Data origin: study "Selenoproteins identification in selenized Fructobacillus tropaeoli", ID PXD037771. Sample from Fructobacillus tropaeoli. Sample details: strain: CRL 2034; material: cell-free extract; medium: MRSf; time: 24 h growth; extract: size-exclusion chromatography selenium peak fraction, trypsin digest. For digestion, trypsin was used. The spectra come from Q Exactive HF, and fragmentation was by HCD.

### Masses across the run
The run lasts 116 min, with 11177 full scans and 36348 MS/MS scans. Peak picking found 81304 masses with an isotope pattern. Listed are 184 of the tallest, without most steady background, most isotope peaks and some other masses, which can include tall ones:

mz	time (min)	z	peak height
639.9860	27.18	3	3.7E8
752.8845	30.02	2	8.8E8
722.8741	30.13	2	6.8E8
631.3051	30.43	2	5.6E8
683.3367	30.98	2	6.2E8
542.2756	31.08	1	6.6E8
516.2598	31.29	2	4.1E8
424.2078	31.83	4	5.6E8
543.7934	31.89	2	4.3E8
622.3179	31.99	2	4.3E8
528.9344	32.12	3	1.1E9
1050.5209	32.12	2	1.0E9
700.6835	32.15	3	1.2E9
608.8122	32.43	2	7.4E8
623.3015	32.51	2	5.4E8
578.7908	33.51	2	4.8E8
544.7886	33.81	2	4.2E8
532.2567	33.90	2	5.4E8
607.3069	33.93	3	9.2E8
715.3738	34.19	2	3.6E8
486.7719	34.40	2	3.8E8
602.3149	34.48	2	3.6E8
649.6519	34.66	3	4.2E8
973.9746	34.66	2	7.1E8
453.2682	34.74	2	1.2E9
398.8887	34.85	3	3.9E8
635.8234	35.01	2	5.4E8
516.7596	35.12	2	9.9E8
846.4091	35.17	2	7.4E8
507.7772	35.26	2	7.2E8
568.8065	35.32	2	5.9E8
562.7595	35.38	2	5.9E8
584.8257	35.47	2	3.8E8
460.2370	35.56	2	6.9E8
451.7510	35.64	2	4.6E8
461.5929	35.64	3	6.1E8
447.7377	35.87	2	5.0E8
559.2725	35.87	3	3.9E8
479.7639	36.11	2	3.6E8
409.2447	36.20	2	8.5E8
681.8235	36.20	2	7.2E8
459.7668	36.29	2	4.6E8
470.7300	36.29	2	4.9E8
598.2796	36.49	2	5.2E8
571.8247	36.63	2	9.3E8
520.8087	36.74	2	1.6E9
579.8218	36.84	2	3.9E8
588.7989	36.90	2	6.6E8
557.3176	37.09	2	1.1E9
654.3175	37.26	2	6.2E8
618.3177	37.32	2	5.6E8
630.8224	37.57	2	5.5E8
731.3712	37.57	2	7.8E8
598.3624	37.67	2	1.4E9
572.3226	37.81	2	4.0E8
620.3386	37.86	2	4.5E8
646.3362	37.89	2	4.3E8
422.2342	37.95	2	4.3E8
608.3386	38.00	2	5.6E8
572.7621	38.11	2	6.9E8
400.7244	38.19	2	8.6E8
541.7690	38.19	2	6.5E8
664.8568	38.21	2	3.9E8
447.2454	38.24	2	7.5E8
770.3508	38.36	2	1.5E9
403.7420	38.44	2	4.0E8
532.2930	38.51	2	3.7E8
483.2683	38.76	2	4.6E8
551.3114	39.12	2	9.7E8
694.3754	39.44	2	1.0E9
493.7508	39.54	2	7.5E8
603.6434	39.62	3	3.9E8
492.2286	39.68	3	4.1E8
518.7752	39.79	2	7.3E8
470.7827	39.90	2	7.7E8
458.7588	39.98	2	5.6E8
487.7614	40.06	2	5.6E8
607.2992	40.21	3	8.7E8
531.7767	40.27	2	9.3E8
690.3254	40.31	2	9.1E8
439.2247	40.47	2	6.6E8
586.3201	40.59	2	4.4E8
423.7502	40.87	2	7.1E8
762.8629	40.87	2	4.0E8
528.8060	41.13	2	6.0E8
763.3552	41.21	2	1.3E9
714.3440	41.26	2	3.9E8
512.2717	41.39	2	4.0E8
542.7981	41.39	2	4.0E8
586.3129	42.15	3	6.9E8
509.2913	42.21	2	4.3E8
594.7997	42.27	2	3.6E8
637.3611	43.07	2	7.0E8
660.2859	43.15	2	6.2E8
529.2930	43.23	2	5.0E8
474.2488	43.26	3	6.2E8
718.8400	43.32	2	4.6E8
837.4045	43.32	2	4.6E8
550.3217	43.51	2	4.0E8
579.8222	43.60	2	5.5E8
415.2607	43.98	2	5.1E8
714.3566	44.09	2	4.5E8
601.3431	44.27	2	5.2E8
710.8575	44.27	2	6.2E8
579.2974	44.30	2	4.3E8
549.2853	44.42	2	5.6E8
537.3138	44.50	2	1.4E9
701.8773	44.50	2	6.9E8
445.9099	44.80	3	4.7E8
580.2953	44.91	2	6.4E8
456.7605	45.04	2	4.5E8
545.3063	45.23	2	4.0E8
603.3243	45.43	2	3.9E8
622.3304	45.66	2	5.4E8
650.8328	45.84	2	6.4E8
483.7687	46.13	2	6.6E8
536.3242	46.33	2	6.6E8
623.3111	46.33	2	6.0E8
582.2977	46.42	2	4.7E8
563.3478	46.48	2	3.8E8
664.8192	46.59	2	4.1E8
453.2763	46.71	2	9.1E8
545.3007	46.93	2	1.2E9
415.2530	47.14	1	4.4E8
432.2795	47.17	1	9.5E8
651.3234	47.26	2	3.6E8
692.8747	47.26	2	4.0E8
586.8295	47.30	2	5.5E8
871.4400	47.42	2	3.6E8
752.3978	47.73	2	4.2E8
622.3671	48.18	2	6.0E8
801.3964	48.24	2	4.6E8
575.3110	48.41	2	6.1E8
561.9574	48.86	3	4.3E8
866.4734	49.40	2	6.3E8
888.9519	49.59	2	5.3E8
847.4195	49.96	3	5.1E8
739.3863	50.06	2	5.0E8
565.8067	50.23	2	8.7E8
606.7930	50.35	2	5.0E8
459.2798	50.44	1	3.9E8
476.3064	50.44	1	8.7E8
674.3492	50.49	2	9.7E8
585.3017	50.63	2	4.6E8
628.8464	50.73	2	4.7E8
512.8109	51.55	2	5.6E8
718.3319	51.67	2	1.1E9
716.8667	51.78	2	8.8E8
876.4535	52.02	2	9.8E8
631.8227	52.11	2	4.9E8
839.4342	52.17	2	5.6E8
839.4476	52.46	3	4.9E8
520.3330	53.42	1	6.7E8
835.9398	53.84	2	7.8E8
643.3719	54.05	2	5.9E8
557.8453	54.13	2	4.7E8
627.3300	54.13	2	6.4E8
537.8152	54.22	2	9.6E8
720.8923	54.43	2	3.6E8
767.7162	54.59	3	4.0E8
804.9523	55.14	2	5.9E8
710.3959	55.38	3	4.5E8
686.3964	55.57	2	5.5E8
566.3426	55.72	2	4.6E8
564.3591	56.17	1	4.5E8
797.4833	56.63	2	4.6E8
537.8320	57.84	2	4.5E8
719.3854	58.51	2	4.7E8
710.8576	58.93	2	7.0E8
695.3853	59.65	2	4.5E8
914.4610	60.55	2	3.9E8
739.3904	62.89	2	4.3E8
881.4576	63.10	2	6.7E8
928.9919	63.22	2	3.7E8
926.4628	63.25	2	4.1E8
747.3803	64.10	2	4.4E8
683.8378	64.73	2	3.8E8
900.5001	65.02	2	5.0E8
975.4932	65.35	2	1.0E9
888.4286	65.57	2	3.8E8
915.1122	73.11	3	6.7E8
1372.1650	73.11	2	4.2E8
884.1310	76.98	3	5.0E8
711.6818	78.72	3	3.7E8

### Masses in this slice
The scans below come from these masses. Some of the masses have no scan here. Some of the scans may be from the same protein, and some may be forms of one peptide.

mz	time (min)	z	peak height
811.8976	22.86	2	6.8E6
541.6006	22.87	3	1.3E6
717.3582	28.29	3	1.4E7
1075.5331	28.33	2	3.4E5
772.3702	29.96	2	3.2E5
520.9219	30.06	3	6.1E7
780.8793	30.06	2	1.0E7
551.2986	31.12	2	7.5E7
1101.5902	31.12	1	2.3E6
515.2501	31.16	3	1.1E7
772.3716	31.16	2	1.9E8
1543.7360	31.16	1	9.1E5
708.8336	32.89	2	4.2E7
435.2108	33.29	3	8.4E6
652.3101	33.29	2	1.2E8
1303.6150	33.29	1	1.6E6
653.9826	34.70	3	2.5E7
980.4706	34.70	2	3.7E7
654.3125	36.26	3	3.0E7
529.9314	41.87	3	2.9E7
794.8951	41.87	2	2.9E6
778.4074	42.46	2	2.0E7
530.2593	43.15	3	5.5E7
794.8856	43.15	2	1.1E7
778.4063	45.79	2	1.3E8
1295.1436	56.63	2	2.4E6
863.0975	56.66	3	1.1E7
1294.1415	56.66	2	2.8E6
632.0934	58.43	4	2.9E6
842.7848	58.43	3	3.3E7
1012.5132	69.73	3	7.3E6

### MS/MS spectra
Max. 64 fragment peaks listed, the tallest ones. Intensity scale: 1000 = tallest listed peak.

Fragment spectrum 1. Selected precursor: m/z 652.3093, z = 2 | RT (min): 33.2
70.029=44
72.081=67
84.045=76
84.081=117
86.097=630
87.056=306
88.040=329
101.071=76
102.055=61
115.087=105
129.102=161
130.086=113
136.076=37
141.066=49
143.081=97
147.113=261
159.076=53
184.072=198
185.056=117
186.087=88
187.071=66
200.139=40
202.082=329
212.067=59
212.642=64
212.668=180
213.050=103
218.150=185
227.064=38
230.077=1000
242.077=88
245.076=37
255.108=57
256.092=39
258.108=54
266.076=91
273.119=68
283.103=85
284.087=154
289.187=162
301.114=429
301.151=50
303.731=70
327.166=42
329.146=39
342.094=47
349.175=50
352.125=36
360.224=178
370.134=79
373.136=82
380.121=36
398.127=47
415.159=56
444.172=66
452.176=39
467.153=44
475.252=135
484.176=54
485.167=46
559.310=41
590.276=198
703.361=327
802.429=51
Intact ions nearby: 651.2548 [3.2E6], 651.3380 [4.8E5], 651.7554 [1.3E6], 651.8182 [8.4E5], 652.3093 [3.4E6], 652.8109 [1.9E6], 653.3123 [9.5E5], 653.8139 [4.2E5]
Sequences that fit: {"NDANSVIDDAAAK": "99%"}
Peak assignments: imm(V) (72.081), imm(K-NH3) (84.081), imm(L/I) (86.097), a1 (87.056), imm(D) (88.040), int. AA-CO (115.087), y1-H2O (129.102), y1-NH3 (130.086), int. AA (143.081), y1 (147.113), int. DA-CO (159.076), int. AN (186.087), int. DA (187.071), y2-H2O (200.139), a2 (202.082), b2-H2O (212.067), b2-NH3 (213.050), y2 (218.150), b2 (230.077), int. DAA (258.108), a3 (273.119), b3-H2O (283.103), b3-NH3 (284.087), y3 (289.187), b3 (301.114), int. NSV (301.151), int. DAAA (329.146), y4 (360.224), int. DDAA (373.136), b4-NH3 (398.127), b4 (415.159), y5 (475.252), b5-H2O (484.176), b5-NH3 (485.167), y6 (590.276), y7 (703.361), y8 (802.429)

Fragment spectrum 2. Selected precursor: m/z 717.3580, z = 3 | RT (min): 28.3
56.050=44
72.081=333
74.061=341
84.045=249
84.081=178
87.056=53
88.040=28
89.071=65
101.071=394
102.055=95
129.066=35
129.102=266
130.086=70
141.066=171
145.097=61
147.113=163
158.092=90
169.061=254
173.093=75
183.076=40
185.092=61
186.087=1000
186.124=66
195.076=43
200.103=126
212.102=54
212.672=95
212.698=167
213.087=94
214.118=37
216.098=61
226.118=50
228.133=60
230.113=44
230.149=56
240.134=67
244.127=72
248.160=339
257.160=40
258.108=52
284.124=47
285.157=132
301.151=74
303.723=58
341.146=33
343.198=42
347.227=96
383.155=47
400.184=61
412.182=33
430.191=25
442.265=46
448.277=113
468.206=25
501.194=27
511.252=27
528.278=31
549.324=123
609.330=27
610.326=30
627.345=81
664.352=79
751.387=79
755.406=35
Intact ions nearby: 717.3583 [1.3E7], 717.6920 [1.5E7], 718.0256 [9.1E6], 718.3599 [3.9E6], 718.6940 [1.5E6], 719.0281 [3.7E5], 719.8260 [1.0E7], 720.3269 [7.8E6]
Sequences that fit: {"ANVDKVQETAQTNSDTTVTK": "99%"}
Peak assignments: imm(V) (72.081), y1(2+) (74.061), imm(E-H2O) (84.045), imm(K-NH3) (84.081), imm(N) (87.056), imm(D) (88.040), imm(Q) (101.071), imm(E) (102.055), y1-H2O (129.102), y1-NH3 (130.086), int. TA-CO (145.097), y1 (147.113), a2 (158.092), b2-NH3 (169.061), int. TA (173.093), b2 (186.087), int. NV-CO (186.124), int. AQ (200.103), int. QT-H2O (212.102), int. NV (214.118), int. TN (216.098), int. VQ (228.133), int. QT (230.113), y2-H2O (230.149), int. DK (244.127), y2 (248.160), a3 (257.160), int. QE (258.108), b3 (285.157), int. TAQ (301.151), int. VDK (343.198), y3 (347.227), b4-NH3 (383.155), b4 (400.184), int. QETA (430.191), int. VDKV (442.265), y4 (448.277), b5-NH3 (511.252), b5 (528.278), y5 (549.324), b6-H2O (609.330), b6-NH3 (610.326), b6 (627.345), y6 (664.352), y7 (751.387), b7 (755.406)

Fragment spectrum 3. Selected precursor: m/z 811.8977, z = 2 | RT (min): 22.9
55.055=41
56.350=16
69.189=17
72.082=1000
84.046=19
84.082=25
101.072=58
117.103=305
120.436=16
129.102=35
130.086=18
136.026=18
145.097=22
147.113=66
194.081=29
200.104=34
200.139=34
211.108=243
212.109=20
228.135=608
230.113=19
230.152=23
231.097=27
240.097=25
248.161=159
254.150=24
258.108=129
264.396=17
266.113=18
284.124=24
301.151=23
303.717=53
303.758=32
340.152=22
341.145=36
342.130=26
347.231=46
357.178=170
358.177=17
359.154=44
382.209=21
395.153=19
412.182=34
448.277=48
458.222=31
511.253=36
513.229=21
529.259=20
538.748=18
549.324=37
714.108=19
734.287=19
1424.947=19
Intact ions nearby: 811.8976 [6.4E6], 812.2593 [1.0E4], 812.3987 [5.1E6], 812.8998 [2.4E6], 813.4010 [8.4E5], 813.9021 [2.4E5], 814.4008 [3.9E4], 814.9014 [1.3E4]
Compared with scan 2, the neutral mass is about 527.27 Da lighter. The peaks in common include scan 2's y1, y2, y3, y4 and y5. Moved by the same mass: that scan's b7 to 228.135 (b2 here).
Sequences that fit: {"VQETAQTNSDTTVTK": "99%"}
Peak assignments: imm(V) (72.082), imm(E-H2O) (84.046), imm(K-NH3) (84.082), imm(Q) (101.072), y1-H2O (129.102), y1-NH3 (130.086), y1 (147.113), int. AQ (200.104), a2 (200.139), b2-NH3 (211.108), b2-NH3 iso1 (212.109), b2 (228.135), int. QT (230.113), y2-H2O (230.152), int. ET (231.097), int. QE-H2O (240.097), y2 (248.161), int. QE (258.108), int. TAQ (301.151), b3-NH3 (340.152), int. QET-H2O (341.145), y3 (347.231), b3 (357.178), int. QET (359.154), y4 (448.277), b4 (458.222), b5-H2O (511.253), b5 (529.259), y5 (549.324)

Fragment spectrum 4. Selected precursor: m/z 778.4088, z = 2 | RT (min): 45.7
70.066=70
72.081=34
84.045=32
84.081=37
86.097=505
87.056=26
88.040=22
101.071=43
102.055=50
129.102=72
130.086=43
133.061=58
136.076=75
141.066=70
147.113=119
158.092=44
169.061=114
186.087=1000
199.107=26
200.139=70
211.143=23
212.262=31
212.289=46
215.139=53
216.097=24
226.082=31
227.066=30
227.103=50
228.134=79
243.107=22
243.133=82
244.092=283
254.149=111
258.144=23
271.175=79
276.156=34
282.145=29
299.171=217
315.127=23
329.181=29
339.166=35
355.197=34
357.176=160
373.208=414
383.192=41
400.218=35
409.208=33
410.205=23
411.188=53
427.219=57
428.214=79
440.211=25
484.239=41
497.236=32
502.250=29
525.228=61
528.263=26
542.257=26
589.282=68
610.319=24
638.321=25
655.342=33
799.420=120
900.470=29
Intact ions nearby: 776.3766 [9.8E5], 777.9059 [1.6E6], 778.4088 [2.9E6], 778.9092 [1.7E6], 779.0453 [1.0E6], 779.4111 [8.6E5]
Sequences that fit: {"DQINQANAEIAAAVK": "60%", "something unlisted": "40%"}
Peak assignments: imm(V) (72.081), imm(E-H2O) (84.045), imm(K-NH3) (84.081), imm(L/I) (86.097), imm(N) (87.056), a1 (88.040), imm(Q) (101.071), imm(E) (102.055), y1-H2O (129.102), y1-NH3 (130.086), y1 (147.113), a2 (216.097), b2-H2O (226.082), b2-NH3 (227.066), b2 (244.092), int. NAE (315.127), a3 (329.181), b3-H2O (339.166), b3 (357.176), int. NAEI (428.214)

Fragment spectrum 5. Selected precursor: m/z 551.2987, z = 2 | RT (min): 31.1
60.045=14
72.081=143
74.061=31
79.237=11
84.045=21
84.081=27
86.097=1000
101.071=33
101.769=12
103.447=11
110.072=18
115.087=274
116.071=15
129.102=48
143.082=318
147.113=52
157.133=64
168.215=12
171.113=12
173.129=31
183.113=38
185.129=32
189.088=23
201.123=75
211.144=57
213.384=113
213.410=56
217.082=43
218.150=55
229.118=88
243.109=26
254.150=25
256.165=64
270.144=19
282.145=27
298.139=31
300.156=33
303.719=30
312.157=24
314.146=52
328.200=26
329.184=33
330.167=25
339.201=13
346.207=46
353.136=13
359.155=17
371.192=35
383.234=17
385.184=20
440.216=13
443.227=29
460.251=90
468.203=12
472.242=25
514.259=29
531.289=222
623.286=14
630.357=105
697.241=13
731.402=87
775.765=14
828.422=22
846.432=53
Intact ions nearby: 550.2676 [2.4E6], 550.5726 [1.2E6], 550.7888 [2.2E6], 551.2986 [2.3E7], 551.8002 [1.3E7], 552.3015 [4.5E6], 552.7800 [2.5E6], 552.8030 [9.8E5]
Sequences that fit: {"ALADGKANVDK": "90%"}
Peak assignments: imm(V) (72.081), imm(K-NH3) (84.081), imm(L/I) (86.097), y1-H2O (129.102), y1 (147.113), a2 (157.133), b2 (185.129), b3 (256.165), b6-NH3(2+) (270.144), int. LAD (300.156), y6-NH3(2+) (329.184), b4 (371.192), y7 (731.402), y8-H2O (828.422), y8 (846.432)

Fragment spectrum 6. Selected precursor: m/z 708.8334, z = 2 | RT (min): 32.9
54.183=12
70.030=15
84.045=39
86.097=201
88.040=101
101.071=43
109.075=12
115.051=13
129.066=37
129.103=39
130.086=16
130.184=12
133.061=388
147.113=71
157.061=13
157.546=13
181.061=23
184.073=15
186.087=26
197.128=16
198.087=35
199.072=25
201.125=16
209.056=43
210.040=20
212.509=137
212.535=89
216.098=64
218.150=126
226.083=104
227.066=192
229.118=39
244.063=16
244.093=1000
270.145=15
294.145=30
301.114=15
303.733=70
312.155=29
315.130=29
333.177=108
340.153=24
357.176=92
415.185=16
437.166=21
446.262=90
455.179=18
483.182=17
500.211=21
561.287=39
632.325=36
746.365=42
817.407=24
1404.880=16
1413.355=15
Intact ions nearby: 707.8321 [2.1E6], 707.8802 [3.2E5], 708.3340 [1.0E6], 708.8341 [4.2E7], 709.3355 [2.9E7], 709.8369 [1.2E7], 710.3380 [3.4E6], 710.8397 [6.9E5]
Sequences that fit: {"DQIDQANADIDAK": "99%"}
Peak assignments: imm(Q-NH3) (84.045), imm(L/I) (86.097), a1 (88.040), imm(Q) (101.071), y1-H2O (129.103), y1-NH3 (130.086), y1 (147.113), int. AN (186.087), y2-NH3 (201.125), a2 (216.098), y2 (218.150), b2-H2O (226.083), b2-NH3 (227.066), int. ID (229.118), b2 (244.093), int. NAD (301.114), int. DQA (315.130), y3 (333.177), b3-NH3 (340.153), b3 (357.176), int. ADID (415.185), y4 (446.262), b4-NH3 (455.179), y5 (561.287), y6 (632.325), y7 (746.365), y8 (817.407)

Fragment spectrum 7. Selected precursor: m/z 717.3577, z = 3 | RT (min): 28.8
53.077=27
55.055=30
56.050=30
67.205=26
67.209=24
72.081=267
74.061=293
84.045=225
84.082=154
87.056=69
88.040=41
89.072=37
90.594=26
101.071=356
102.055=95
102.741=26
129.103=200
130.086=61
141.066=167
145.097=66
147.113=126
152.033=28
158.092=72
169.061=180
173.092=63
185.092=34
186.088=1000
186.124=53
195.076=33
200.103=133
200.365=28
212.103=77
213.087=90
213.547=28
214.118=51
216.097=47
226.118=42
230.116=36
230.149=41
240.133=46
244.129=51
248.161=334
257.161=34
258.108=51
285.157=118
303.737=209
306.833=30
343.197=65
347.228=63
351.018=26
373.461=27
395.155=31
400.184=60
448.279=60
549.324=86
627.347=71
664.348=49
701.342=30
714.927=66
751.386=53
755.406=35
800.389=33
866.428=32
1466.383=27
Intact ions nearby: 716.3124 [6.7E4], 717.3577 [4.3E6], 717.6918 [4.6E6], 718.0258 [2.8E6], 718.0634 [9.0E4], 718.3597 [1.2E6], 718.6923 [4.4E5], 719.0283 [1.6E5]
The same precursor as scan 2 and at about the same time. Recurring here: that scan's y1, y1(2+), y2, y3, y4, y5, y6 and y7.
Sequences that fit: {"ANVDKVQETAQTNSDTTVTK": "99%"}
Peak assignments: imm(V) (72.081), y1(2+) (74.061), imm(E-H2O) (84.045), imm(K-NH3) (84.082), imm(N) (87.056), imm(D) (88.040), imm(Q) (101.071), imm(E) (102.055), y1-H2O (129.103), y1-NH3 (130.086), int. TA-CO (145.097), y1 (147.113), a2 (158.092), b2-NH3 (169.061), int. TA (173.092), b2 (186.088), int. NV-CO (186.124), int. AQ (200.103), int. QT-H2O (212.103), int. NV (214.118), int. TN (216.097), int. QT (230.116), y2-H2O (230.149), int. DK (244.129), y2 (248.161), a3 (257.161), int. QE (258.108), b3 (285.157), int. VDK (343.197), y3 (347.228), b4 (400.184), y4 (448.279), y5 (549.324), b6 (627.347), y6 (664.348), y7 (751.386), b7 (755.406), b8-H2O (866.428)

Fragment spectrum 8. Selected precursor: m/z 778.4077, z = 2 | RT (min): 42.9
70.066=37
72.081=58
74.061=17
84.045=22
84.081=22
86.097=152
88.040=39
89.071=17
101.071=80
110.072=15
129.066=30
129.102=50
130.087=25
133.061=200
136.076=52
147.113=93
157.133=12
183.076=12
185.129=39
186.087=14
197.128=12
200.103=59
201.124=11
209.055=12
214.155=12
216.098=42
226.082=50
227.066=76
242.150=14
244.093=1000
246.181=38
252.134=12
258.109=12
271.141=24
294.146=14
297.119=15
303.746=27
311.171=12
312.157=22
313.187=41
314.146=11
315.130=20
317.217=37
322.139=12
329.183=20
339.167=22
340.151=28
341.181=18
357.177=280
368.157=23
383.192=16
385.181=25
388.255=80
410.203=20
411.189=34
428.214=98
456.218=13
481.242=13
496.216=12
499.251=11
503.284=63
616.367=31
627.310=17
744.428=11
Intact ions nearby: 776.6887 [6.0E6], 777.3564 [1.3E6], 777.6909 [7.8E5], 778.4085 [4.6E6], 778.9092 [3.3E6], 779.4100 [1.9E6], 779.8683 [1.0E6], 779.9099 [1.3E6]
Sequences that fit: {"DQINQANAEIAAAVK": "90%"}
Peak assignments: imm(V) (72.081), imm(E-H2O) (84.045), imm(K-NH3) (84.081), imm(L/I) (86.097), a1 (88.040), imm(Q) (101.071), y1-H2O (129.102), y1-NH3 (130.087), y1 (147.113), int. IA-CO (157.133), int. IA (185.129), int. AN (186.087), int. QA (200.103), int. QI-CO (214.155), a2 (216.098), b2-H2O (226.082), b2-NH3 (227.066), int. QI (242.150), b2 (244.093), y2 (246.181), int. NAE-H2O (297.119), int. AAAV (313.187), int. NQA (314.146), int. NAE (315.130), y3 (317.217), a3 (329.183), b3-H2O (339.167), b3-NH3 (340.151), b3 (357.177), int. QANA (385.181), y4 (388.255), int. NAEI (428.214)

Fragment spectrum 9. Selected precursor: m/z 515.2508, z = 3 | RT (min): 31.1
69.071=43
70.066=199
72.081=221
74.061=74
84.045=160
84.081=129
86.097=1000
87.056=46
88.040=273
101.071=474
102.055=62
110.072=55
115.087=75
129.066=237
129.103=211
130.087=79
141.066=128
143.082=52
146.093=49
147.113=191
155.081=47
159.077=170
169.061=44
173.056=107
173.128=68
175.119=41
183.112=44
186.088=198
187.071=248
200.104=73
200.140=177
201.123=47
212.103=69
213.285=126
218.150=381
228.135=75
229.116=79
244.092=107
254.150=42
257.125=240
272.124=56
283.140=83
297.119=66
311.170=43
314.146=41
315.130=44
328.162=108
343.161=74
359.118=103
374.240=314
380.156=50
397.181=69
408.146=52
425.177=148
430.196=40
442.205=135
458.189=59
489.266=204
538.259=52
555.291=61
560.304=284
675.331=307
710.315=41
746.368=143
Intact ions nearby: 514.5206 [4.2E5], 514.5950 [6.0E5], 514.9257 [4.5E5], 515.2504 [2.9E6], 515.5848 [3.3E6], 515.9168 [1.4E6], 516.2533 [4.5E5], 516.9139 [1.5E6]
Sequences that fit: {"AGQANIDGAADADGVAK": "99%"}
Peak assignments: imm(V) (72.081), y1(2+) (74.061), imm(Q-NH3) (84.045), imm(K-NH3) (84.081), imm(L/I) (86.097), imm(N) (87.056), imm(D) (88.040), a2 (101.071), int. AA-CO (115.087), b2 (129.066), y1-H2O (129.103), y1-NH3 (130.087), int. AA (143.082), y1 (147.113), int. AD-CO (159.077), int. DG (173.056), int. GQ (186.088), int. AD (187.071), int. QA (200.104), y2-H2O (200.140), y2-NH3 (201.123), y2 (218.150), int. NI (228.135), int. ID (229.116), int. DGA (244.092), b3 (257.125), int. DGV (272.124), int. QAN (314.146), int. DGAA (315.130), b4 (328.162), int. NID (343.161), int. DADG (359.118), y4 (374.240), b5-NH3 (425.177), b5 (442.205), y5 (489.266), b6-NH3 (538.259), b6 (555.291), y6 (560.304), y7 (675.331), b8-NH3 (710.315), y8 (746.368)

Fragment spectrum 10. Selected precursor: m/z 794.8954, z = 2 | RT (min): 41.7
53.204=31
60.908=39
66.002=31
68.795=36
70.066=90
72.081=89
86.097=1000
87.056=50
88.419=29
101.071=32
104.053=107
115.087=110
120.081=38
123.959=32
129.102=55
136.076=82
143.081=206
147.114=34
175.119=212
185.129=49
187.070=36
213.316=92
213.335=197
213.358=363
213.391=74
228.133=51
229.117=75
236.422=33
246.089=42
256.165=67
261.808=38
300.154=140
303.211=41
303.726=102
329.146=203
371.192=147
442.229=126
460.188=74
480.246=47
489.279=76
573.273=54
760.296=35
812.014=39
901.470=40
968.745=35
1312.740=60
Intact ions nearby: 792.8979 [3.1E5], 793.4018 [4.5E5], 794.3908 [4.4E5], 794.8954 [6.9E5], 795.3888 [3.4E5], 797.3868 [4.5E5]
Sequences that fit: {"AAIDAMNPLSDKADR picked at isotope +1": "99%"}
Peak assignments: imm(P) (70.066), imm(L/I) (86.097), imm(N) (87.056), imm(M) (104.053), a2 (115.087), b2 (143.081), y1 (175.119), int. AI (185.129), int. DA (187.070), int. ID (229.117), int. MN (246.089), b3 (256.165), int. AID (300.154), b4 (371.192), b5 (442.229), y4 (489.279), b6 (573.273), y8 (901.470)

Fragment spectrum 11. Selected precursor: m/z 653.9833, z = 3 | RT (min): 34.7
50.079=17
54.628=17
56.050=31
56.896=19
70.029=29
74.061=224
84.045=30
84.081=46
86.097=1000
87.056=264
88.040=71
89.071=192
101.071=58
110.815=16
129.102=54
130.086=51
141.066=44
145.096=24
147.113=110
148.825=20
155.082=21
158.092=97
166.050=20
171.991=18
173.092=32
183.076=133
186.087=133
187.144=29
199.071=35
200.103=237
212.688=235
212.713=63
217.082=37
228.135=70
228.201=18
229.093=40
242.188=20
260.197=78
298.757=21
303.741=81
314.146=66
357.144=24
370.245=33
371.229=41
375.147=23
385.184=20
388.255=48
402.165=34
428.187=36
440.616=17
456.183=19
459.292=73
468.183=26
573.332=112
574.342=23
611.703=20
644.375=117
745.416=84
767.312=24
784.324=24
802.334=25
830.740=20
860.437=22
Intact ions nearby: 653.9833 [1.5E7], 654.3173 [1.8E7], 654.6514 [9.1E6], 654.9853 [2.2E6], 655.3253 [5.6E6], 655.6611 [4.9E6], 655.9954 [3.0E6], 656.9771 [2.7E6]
Sequences that fit: {"AQNNGTDTLNADTANAQLK": "99%"}
Peak assignments: y1(2+) (74.061), imm(Q-NH3) (84.045), imm(K-NH3) (84.081), imm(L/I) (86.097), imm(N) (87.056), imm(D) (88.040), imm(Q) (101.071), y1-H2O (129.102), y1-NH3 (130.086), int. TA-CO (145.096), y1 (147.113), int. TA-H2O (155.082), int. NA-CO (158.092), int. TA (173.092), b2-NH3 (183.076), int. NA (186.087), int. TD-H2O (199.071), b2 (200.103), int. TD (217.082), int. LN (228.135), int. NN (229.093), y2-H2O (242.188), y2 (260.197), b3 (314.146), y3-H2O (370.245), y3-NH3 (371.229), int. ANAQ (385.184), y3 (388.255), int. NADT (402.165), b4 (428.187), y4 (459.292), b5-NH3 (468.183), y5 (573.332), y6 (644.375), y7 (745.416), b8-H2O (784.324), b8 (802.334), y8 (860.437)

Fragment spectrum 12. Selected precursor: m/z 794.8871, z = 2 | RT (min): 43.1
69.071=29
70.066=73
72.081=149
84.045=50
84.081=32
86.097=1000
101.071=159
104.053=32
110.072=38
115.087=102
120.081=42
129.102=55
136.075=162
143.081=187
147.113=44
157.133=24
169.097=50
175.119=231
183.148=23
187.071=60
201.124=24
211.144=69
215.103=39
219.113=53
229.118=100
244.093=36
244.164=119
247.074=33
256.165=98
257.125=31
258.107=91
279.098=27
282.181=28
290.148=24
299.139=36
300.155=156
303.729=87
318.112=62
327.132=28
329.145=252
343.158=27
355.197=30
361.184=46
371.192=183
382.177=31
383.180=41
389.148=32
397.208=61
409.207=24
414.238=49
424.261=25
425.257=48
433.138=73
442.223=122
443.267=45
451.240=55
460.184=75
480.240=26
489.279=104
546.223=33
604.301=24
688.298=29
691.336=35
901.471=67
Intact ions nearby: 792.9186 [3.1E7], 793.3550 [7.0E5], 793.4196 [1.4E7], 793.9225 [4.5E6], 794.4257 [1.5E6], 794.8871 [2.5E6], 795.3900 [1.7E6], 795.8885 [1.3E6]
Sequences that fit: {"AAIDAMN[+0.9840]PLSDKADR": "95%"}
Peak assignments: imm(P) (70.066), imm(K-NH3) (84.081), imm(L/I) (86.097), imm(M) (104.053), a2 (115.087), b2 (143.081), y1 (175.119), int. PL-CO (183.148), int. DA (187.071), int. LS (201.124), int. PL (211.144), int. ID (229.118), int. MN[+0.9840] (247.074), b3 (256.165), y2 (290.148), int. AID (300.155), int. DAM (318.112), y3 (361.184), b4 (371.192), a5 (414.238), int. DAMN[+0.9840] (433.138), b5 (442.223), y8(2+) (451.240), y4 (489.279), y5 (604.301), b7 (688.298), y6 (691.336), y8 (901.471)

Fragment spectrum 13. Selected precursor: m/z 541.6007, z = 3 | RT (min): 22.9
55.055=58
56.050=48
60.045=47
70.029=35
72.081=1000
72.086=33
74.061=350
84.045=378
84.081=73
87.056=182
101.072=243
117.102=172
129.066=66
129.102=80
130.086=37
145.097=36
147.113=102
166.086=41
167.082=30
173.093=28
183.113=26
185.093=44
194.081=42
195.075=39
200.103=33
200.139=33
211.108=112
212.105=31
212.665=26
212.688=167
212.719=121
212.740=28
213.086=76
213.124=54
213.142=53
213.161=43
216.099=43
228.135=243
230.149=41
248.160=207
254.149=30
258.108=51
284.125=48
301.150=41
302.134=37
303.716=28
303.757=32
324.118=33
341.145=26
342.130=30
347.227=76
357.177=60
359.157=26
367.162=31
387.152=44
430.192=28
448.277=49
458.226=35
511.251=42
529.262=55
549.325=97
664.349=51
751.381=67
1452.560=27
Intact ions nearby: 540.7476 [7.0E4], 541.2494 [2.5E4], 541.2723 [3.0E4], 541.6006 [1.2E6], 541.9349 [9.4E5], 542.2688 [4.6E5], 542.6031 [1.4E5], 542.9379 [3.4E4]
The same neutral mass as scan 3, at another charge and at about the same time. The peaks in common include that scan's b3, b4, b5, y1, y2, y3, y4 and y5.
Sequences that fit: {"VQETAQTNSDTTVTK": "99%"}
Peak assignments: imm(S) (60.045), imm(V) (72.081), y1(2+) (74.061), imm(E-H2O) (84.045), imm(K-NH3) (84.081), imm(N) (87.056), imm(Q) (101.072), y1-H2O (129.102), y1-NH3 (130.086), int. TA-CO (145.097), y1 (147.113), int. TA (173.093), int. AQ (200.103), a2 (200.139), b2-NH3 (211.108), int. TN (216.099), b2 (228.135), y2-H2O (230.149), y2 (248.160), int. QE (258.108), int. ETA-H2O (284.125), int. TAQ (301.150), int. ETA (302.134), int. QET-H2O (341.145), y3 (347.227), b3 (357.177), int. QET (359.157), int. QETA (430.192), y4 (448.277), b4 (458.226), b5-H2O (511.251), b5 (529.262), y5 (549.325), y6 (664.349), y7 (751.381)

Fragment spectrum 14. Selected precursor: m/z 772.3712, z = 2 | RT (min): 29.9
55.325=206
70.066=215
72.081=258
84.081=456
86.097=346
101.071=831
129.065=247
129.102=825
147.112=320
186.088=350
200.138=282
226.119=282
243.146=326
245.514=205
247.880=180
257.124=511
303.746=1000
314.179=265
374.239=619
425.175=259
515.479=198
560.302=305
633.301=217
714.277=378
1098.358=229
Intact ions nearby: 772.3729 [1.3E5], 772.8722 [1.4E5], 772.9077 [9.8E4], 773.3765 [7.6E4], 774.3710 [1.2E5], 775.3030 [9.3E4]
The same neutral mass as scan 9, at another charge. Recurring here: that scan's b2, b3, y1, y4 and y6.
Sequences that fit: {"AGQANIDGAADADGVAK": "90%"}
Peak assignments: imm(V) (72.081), imm(K-NH3) (84.081), imm(L/I) (86.097), a2 (101.071), b2 (129.065), y1-H2O (129.102), y1 (147.112), y2-H2O (200.138), b3 (257.124), y4 (374.239), b5-NH3 (425.175), y6 (560.302)

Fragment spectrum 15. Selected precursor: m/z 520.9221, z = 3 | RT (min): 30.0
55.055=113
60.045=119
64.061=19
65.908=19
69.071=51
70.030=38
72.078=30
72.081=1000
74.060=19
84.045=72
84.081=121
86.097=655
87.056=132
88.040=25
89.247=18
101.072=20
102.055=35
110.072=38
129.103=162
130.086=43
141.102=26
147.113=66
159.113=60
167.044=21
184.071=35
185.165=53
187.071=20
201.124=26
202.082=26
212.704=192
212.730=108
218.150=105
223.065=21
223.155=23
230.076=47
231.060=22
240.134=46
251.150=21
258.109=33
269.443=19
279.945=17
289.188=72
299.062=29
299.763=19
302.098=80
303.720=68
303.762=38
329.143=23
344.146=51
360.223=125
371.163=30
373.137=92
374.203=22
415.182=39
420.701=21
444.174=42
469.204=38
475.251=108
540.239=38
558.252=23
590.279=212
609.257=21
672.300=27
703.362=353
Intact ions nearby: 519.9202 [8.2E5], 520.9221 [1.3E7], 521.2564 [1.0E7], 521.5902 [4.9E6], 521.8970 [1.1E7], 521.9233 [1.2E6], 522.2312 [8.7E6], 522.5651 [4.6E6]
Relative to scan 1, this peptide measures about 257.14 Da heavier. The peaks in common include that scan's y1, y2, y3, y4, y5, y6 and y7. Moved by the same mass: scan 1's b3 to 558.252 (b5 here), b4 to 672.300 (b6 here).
Sequences that fit: {"EKNDANSVIDDAAAK": "99%"}
Peak assignments: imm(S) (60.045), imm(V) (72.081), y1(2+) (74.060), imm(E-H2O) (84.045), imm(K-NH3) (84.081), imm(L/I) (86.097), imm(N) (87.056), imm(D) (88.040), a1 (102.055), y1-H2O (129.103), y1-NH3 (130.086), y1 (147.113), int. NS-H2O (184.071), int. DA (187.071), y2-NH3 (201.124), int. NS (202.082), y2 (218.150), int. ND (230.076), int. DD (231.060), b2-H2O (240.134), int. DAA (258.109), y3 (289.188), int. DDA (302.098), int. IDD (344.146), y4 (360.223), b7-H2O(2+) (371.163), int. DDAA (373.137), int. IDDA (415.182), b8-H2O(2+) (420.701), b4-H2O (469.204), y5 (475.251), b5-H2O (540.239), b5 (558.252), y6 (590.279), b6 (672.300), y7 (703.362)

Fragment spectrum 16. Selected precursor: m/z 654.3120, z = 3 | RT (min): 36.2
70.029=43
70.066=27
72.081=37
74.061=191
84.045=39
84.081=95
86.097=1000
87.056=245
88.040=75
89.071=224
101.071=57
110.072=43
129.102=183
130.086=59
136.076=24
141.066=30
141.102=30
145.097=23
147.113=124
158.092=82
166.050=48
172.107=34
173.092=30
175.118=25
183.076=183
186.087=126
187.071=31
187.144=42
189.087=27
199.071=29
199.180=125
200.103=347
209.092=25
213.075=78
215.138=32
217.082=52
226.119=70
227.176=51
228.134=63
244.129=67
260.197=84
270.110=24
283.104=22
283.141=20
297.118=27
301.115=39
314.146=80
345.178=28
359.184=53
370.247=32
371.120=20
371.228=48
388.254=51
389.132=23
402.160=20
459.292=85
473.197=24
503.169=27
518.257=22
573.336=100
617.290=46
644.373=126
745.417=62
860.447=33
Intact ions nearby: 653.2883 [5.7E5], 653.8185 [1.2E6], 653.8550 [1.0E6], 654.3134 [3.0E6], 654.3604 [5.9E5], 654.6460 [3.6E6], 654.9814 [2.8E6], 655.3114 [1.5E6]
Against scan 11, this peptide measures about 0.99 Da heavier. Shared peaks include that scan's y1(2+), y2, y3, y4, y5, y6, y7 and y8.
Sequences that fit: {"AQNN[+0.9840]GTDTLNADTANAQLK": "80%", "AQNNGTDTLN[+0.9840]ADTANAQLK": "10%"}
The site of the modification is ambiguous.
Peak assignments under the best match: y1(2+) (74.061), imm(Q-NH3) (84.045), imm(K-NH3) (84.081), imm(L/I) (86.097), imm(N) (87.056), imm(D) (88.040), imm(Q) (101.071), y1-H2O (129.102), y1-NH3 (130.086), int. TA-CO (145.097), y1 (147.113), int. NA-CO (158.092), a2 (172.107), int. TA (173.092), b2-NH3 (183.076), int. NA (186.087), int. AD (187.071), int. TL-CO (187.144), int. TD-CO (189.087), int. TD-H2O (199.071), b2 (200.103), int. TL (215.138), int. TD (217.082), int. LN (228.134), y2 (260.197), b3-NH3 (297.118), int. NAD (301.115), b3 (314.146), y3-H2O (370.247), y3-NH3 (371.228), y3 (388.254), int. N[+0.9840]GTD (389.132), int. NADT (402.160), y4 (459.292), y5 (573.336), y6 (644.373), y7 (745.417), y8 (860.447)

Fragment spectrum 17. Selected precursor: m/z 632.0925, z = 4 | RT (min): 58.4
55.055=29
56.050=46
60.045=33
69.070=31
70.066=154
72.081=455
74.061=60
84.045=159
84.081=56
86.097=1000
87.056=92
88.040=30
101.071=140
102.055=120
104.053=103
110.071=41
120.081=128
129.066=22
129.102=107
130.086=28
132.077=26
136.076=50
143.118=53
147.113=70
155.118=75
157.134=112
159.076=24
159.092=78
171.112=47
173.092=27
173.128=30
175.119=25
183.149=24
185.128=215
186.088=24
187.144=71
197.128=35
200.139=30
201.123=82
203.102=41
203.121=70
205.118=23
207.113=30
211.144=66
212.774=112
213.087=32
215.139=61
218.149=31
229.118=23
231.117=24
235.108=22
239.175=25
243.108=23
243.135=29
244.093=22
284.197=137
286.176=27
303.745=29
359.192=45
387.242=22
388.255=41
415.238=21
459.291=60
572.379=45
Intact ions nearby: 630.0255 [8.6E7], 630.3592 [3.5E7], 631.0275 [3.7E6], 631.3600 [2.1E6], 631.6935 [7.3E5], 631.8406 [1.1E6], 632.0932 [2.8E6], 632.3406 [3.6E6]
Sequences that fit: {"IAVMPDLTKDQINQANAEIAAAVK picked at isotope +1": "90%"}
Peak assignments: imm(P) (70.066), imm(V) (72.081), y1(2+) (74.061), imm(E-H2O) (84.045), imm(K-NH3) (84.081), imm(L/I) (86.097), imm(N) (87.056), imm(D) (88.040), imm(Q) (101.071), imm(E) (102.055), imm(M) (104.053), y1-H2O (129.102), y1-NH3 (130.086), int. AV-CO (143.118), y1 (147.113), a2 (157.134), int. AV (171.112), b2 (185.128), int. AN (186.088), int. LT-CO (187.144), int. LT-H2O (197.128), int. DL-CO (201.123), int. VM-CO (203.121), int. PD (213.087), int. LT (215.139), int. DL (229.118), int. VM (231.117), int. NQ (243.108), int. EI (243.135), int. DQ (244.093), b3 (284.197), a4 (387.242), y4 (388.255), b4 (415.238), y5 (459.291), y6 (572.379)

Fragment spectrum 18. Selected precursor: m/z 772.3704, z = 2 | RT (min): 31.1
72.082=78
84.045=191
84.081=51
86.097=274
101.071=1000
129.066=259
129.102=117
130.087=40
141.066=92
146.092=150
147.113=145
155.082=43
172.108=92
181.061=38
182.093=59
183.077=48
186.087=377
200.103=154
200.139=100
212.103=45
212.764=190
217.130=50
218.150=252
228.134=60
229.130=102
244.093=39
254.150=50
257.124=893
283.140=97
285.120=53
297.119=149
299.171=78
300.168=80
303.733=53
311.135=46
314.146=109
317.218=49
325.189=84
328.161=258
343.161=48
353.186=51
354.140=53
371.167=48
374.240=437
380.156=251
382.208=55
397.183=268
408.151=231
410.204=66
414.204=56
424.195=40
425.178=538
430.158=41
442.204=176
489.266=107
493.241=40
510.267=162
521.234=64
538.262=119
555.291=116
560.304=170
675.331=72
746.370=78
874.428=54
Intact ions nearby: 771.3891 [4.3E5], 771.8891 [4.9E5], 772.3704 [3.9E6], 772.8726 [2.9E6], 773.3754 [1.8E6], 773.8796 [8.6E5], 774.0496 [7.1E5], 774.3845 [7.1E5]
Same precursor as scan 14. Recurring here: that scan's b2, b3, y1, y4 and y6.
Sequences that fit: {"AGQANIDGAADADGVAK": "99%"}
Peak assignments: imm(V) (72.082), imm(Q-NH3) (84.045), imm(K-NH3) (84.081), imm(L/I) (86.097), a2 (101.071), b2 (129.066), y1-H2O (129.102), y1-NH3 (130.087), y1 (147.113), int. QA-CO (172.108), int. GQ (186.087), int. QA (200.103), y2-H2O (200.139), y2 (218.150), int. NI (228.134), a3 (229.130), int. DGA (244.093), b3 (257.124), int. ANI (299.171), a4 (300.168), b4-NH3 (311.135), int. QAN (314.146), y3 (317.218), b4 (328.161), int. NID (343.161), int. GQAN (371.167), y4 (374.240), b5-H2O (424.195), b5-NH3 (425.178), b5 (442.204), y5 (489.266), b6-NH3 (538.262), b6 (555.291), y6 (560.304), y7 (675.331), y8 (746.370), y10 (874.428)

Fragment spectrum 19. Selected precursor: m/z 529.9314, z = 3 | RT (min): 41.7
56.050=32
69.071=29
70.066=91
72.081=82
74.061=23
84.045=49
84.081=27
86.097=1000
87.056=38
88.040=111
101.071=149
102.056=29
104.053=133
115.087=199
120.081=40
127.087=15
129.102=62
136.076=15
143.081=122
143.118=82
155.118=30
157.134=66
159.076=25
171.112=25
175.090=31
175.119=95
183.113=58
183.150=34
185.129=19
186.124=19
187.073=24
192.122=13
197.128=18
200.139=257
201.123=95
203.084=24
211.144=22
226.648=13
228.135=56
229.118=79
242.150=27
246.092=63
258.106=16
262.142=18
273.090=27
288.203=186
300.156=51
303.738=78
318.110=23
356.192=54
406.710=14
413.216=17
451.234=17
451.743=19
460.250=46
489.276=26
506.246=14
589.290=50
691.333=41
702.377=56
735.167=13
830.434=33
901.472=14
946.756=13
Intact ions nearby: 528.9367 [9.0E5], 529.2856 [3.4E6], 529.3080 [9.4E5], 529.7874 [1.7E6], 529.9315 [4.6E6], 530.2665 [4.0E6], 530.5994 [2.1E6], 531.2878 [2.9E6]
Sequences that fit: {"AAIDAMNPLSDKADR": "40%", "something unlisted": "60%"}
Peak assignments: imm(P) (70.066), imm(K-NH3) (84.081), imm(L/I) (86.097), imm(N) (87.056), imm(D) (88.040), imm(M) (104.053), a2 (115.087), b2 (143.081), int. AI-CO (157.134), int. DA-CO (159.076), int. AM-CO (175.090), y1 (175.119), int. LS-H2O (183.113), int. PL-CO (183.150), int. AI (185.129), int. DA (187.073), int. KA (200.139), int. LS (201.123), int. AM (203.084), int. PL (211.144), int. ID (229.118), int. MN (246.092), int. AID (300.156), int. DAM (318.110), y8(2+) (451.234), y4 (489.276), y6 (691.333), y8 (901.472)

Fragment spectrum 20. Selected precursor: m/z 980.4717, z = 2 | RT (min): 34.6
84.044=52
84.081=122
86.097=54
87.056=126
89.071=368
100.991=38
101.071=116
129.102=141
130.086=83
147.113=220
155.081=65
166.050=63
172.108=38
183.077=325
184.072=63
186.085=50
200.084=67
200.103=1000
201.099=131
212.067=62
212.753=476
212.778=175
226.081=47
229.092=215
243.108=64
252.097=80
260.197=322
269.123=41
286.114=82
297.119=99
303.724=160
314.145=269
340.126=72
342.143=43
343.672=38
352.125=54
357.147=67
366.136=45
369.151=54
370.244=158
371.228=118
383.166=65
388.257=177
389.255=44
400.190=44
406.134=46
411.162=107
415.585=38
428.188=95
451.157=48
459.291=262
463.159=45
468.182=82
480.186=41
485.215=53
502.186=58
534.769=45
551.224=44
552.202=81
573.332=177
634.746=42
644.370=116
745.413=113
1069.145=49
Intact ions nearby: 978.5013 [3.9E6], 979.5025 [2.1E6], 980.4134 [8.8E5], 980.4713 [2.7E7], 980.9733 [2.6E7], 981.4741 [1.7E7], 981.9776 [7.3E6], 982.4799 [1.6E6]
Same neutral mass as scan 11, in a different charge state and at about the same time. Shared peaks include scan 11's b4, y1, y2, y3, y4, y5, y6 and y7.
Sequences that fit: {"AQNNGTDTLNADTANAQLK": "99%"}
Peak assignments: imm(Q-NH3) (84.044), imm(K-NH3) (84.081), imm(L/I) (86.097), imm(N) (87.056), imm(Q) (101.071), y1-H2O (129.102), y1-NH3 (130.086), y1 (147.113), a2 (172.108), b2-NH3 (183.077), int. NA (186.085), b2 (200.103), int. NN-CO (201.099), int. NN (229.092), int. QN (243.108), y2 (260.197), int. NNG (286.114), b3-NH3 (297.119), b3 (314.145), y3-H2O (370.244), y3-NH3 (371.228), y3 (388.257), a4 (400.190), b4-NH3 (411.162), b4 (428.188), y4 (459.291), b5-NH3 (468.182), b5 (485.215), y5 (573.332), y6 (644.370), y7 (745.413)

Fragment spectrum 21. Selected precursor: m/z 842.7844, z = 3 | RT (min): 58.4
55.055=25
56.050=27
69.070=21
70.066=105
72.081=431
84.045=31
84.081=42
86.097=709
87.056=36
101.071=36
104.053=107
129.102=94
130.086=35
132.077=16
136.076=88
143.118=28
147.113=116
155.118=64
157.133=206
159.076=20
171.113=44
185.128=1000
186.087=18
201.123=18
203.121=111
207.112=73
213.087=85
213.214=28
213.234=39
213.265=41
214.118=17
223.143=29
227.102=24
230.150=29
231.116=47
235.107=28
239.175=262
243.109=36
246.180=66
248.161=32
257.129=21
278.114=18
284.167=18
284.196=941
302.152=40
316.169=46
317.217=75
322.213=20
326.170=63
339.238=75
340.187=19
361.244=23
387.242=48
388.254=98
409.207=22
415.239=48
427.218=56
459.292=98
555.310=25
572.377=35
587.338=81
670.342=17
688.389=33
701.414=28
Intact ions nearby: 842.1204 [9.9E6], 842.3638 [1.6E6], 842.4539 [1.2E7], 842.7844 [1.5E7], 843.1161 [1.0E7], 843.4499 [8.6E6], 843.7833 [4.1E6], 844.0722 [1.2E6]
Sequences that fit: {"IAVMPDLTKDQIN[+0.9840]QANAEIAAAVK picked at isotope +1": "35%", "IAVMPDLTKDQINQAN[+0.9840]AEIAAAVK picked at isotope +1": "25%", "IAVMPDLTKDQINQANAEIAAAVK picked at isotope +2": "15%", "IAVMPDLTKDQ[+0.9840]INQANAEIAAAVK picked at isotope +1": "10%", "something unlisted": "15%"}
The 1 Da shift has two readings: isotope or deamidation.
Peak assignments under the best match: imm(P) (70.066), imm(V) (72.081), imm(E-H2O) (84.045), imm(K-NH3) (84.081), imm(L/I) (86.097), imm(N) (87.056), imm(Q) (101.071), imm(M) (104.053), y1-H2O (129.102), y1-NH3 (130.086), int. AV-CO (143.118), y1 (147.113), a2 (157.133), int. AV (171.113), b2 (185.128), int. AN (186.087), int. VM-CO (203.121), int. PD (213.087), int. AAA (214.118), y5(2+) (230.150), int. VM (231.116), y2 (246.180), b3 (284.196), int. AVM (302.152), y3 (317.217), int. PDL (326.170), a4 (387.242), y4 (388.254), b4 (415.239), int. PDLT (427.218), y5 (459.292), int. PDLTK (555.310), y6 (572.377), int. PDLTKD (670.342), y7 (701.414)

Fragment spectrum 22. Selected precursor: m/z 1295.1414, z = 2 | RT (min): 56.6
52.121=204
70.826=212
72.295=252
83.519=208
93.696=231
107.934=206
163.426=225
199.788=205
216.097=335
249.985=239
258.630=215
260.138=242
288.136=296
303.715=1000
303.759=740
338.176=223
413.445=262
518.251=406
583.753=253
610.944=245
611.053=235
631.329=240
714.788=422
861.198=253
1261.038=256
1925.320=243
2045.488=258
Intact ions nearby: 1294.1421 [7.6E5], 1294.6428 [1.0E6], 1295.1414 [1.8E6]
Sequences that fit: {"TWTNNINQAQSIADVQTALANGEK picked at isotope +2": "45%", "something unlisted": "55%"}
Peak assignments: a2 (260.138), b2 (288.136), y5 (518.251), y6 (631.329)

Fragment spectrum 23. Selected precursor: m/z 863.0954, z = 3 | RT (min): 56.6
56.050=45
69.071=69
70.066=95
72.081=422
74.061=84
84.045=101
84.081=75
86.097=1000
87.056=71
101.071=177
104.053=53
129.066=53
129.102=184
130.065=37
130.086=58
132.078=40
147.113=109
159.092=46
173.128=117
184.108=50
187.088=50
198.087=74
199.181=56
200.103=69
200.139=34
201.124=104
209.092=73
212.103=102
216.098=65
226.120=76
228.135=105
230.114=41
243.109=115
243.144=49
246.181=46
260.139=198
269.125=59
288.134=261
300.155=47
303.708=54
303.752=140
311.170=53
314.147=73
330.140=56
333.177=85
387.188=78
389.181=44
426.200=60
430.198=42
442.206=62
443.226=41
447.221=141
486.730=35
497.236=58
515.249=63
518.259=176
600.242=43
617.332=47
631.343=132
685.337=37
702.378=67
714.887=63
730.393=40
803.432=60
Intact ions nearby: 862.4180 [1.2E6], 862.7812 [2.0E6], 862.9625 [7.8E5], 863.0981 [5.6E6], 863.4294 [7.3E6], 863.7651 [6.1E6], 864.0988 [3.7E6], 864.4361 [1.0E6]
Sequences that fit: {"TWTNNINQAQSIADVQTALANGEK": "90%"}
Peak assignments: imm(V) (72.081), y1(2+) (74.061), imm(E-H2O) (84.045), imm(K-NH3) (84.081), imm(L/I) (86.097), imm(N) (87.056), imm(Q) (101.071), y1-H2O (129.102), y1-NH3 (130.086), y1 (147.113), imm(W) (159.092), int. SI-CO (173.128), int. TN-H2O (198.087), int. QA (200.103), int. NI-CO (200.139), int. SI (201.124), int. QT-H2O (212.103), int. TN (216.098), int. NI (228.135), int. QT (230.114), int. NQ (243.109), a2 (260.139), b2 (288.134), int. IAD (300.155), int. NQA (314.147), int. TNN (330.140), y3 (333.177), int. SIAD (387.188), b3 (389.181), y4-NH3 (430.198), int. NQAQ (442.206), int. TNNI (443.226), y4 (447.221), y5 (518.259), b5-NH3 (600.242), y6 (631.343), y7 (702.378), y8 (803.432)

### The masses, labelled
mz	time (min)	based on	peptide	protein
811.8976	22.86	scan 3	VQETAQTNSDTTVTK	Exopolysaccharide export protein/domain GumC/Wzc1 (GumC) (A0ABN9YNG7)
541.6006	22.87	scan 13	VQETAQTNSDTTVTK	Exopolysaccharide export protein/domain GumC/Wzc1 (GumC) (A0ABN9YNG7)
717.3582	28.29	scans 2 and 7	ANVDKVQETAQTNSDTTVTK	Exopolysaccharide export protein/domain GumC/Wzc1 (GumC) (A0ABN9YNG7)
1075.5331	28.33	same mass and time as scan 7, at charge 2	ANVDKVQETAQTNSDTTVTK	Exopolysaccharide export protein/domain GumC/Wzc1 (GumC) (A0ABN9YNG7)
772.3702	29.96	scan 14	AGQANIDGAADADGVAK	Exopolysaccharide export protein/domain GumC/Wzc1 (GumC) (A0ABN9YNG7)
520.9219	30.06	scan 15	EKNDANSVIDDAAAK	Exopolysaccharide export protein/domain GumC/Wzc1 (GumC) (A0ABN9YNG7)
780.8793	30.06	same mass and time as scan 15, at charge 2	EKNDANSVIDDAAAK	Exopolysaccharide export protein/domain GumC/Wzc1 (GumC) (A0ABN9YNG7)
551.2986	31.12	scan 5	ALADGKANVDK	Exopolysaccharide export protein/domain GumC/Wzc1 (GumC) (A0ABN9YNG7)
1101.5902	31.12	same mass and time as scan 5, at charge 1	ALADGKANVDK	Exopolysaccharide export protein/domain GumC/Wzc1 (GumC) (A0ABN9YNG7)
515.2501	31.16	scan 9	AGQANIDGAADADGVAK	Exopolysaccharide export protein/domain GumC/Wzc1 (GumC) (A0ABN9YNG7)
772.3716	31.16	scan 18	AGQANIDGAADADGVAK	Exopolysaccharide export protein/domain GumC/Wzc1 (GumC) (A0ABN9YNG7)
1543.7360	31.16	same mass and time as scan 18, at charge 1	AGQANIDGAADADGVAK	Exopolysaccharide export protein/domain GumC/Wzc1 (GumC) (A0ABN9YNG7)
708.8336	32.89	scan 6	DQIDQANADIDAK	Exopolysaccharide export protein/domain GumC/Wzc1 (GumC) (A0ABN9YNG7)
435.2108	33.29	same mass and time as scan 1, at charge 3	NDANSVIDDAAAK	Exopolysaccharide export protein/domain GumC/Wzc1 (GumC) (A0ABN9YNG7)
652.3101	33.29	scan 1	NDANSVIDDAAAK	Exopolysaccharide export protein/domain GumC/Wzc1 (GumC) (A0ABN9YNG7)
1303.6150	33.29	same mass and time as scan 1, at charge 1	NDANSVIDDAAAK	Exopolysaccharide export protein/domain GumC/Wzc1 (GumC) (A0ABN9YNG7)
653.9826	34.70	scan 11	AQNNGTDTLNADTANAQLK	Exopolysaccharide export protein/domain GumC/Wzc1 (GumC) (A0ABN9YNG7)
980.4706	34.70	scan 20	AQNNGTDTLNADTANAQLK	Exopolysaccharide export protein/domain GumC/Wzc1 (GumC) (A0ABN9YNG7)
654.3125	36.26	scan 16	AQNN[+0.9840]GTDTLNADTANAQLK (site uncertain)	Exopolysaccharide export protein/domain GumC/Wzc1 (GumC) (A0ABN9YNG7)
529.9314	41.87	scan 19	AAIDAMNPLSDKADR (only a guess)	Exopolysaccharide export protein/domain GumC/Wzc1 (GumC) (A0ABN9YNG7), if the peptide is right
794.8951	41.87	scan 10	AAIDAMNPLSDKADR picked at isotope +1	Exopolysaccharide export protein/domain GumC/Wzc1 (GumC) (A0ABN9YNG7)
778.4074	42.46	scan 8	DQINQANAEIAAAVK	Exopolysaccharide export protein/domain GumC/Wzc1 (GumC) (A0ABN9YNG7)
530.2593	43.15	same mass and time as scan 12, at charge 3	AAIDAMN[+0.9840]PLSDKADR	Exopolysaccharide export protein/domain GumC/Wzc1 (GumC) (A0ABN9YNG7)
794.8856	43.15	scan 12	AAIDAMN[+0.9840]PLSDKADR	Exopolysaccharide export protein/domain GumC/Wzc1 (GumC) (A0ABN9YNG7)
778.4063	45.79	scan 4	DQINQANAEIAAAVK (uncertain)	Exopolysaccharide export protein/domain GumC/Wzc1 (GumC) (A0ABN9YNG7), if the peptide is right
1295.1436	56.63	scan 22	TWTNNINQAQSIADVQTALANGEK picked at isotope +2 (only a guess)	Exopolysaccharide export protein/domain GumC/Wzc1 (GumC) (A0ABN9YNG7), if the peptide is right
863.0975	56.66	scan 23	TWTNNINQAQSIADVQTALANGEK	Exopolysaccharide export protein/domain GumC/Wzc1 (GumC) (A0ABN9YNG7)
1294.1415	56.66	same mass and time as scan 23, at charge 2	TWTNNINQAQSIADVQTALANGEK	Exopolysaccharide export protein/domain GumC/Wzc1 (GumC) (A0ABN9YNG7)
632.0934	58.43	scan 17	IAVMPDLTKDQINQANAEIAAAVK picked at isotope +1	Exopolysaccharide export protein/domain GumC/Wzc1 (GumC) (A0ABN9YNG7)
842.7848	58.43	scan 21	IAVMPDLTKDQIN[+0.9840]QANAEIAAAVK picked at isotope +1 (only a guess)	Exopolysaccharide export protein/domain GumC/Wzc1 (GumC) (A0ABN9YNG7), if the peptide is right
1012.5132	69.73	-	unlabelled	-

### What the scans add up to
- Scans 1, 2, 3, 5, 6, 7, 8, 9, 10, 11, 12, 13, 14, 15, 16, 17, 18, 20 and 23: 12 peptides of Exopolysaccharide export protein/domain GumC/Wzc1 (GumC) (R53137_KAKDMLNK_00104, A0ABN9YNG7). These scans cover residues 3724-3805, 3808-3822, 3849-3867, 3897-3909 and 3912-3935 of its 5165 residues. Scans 4, 19, 21 and 22 may belong here too.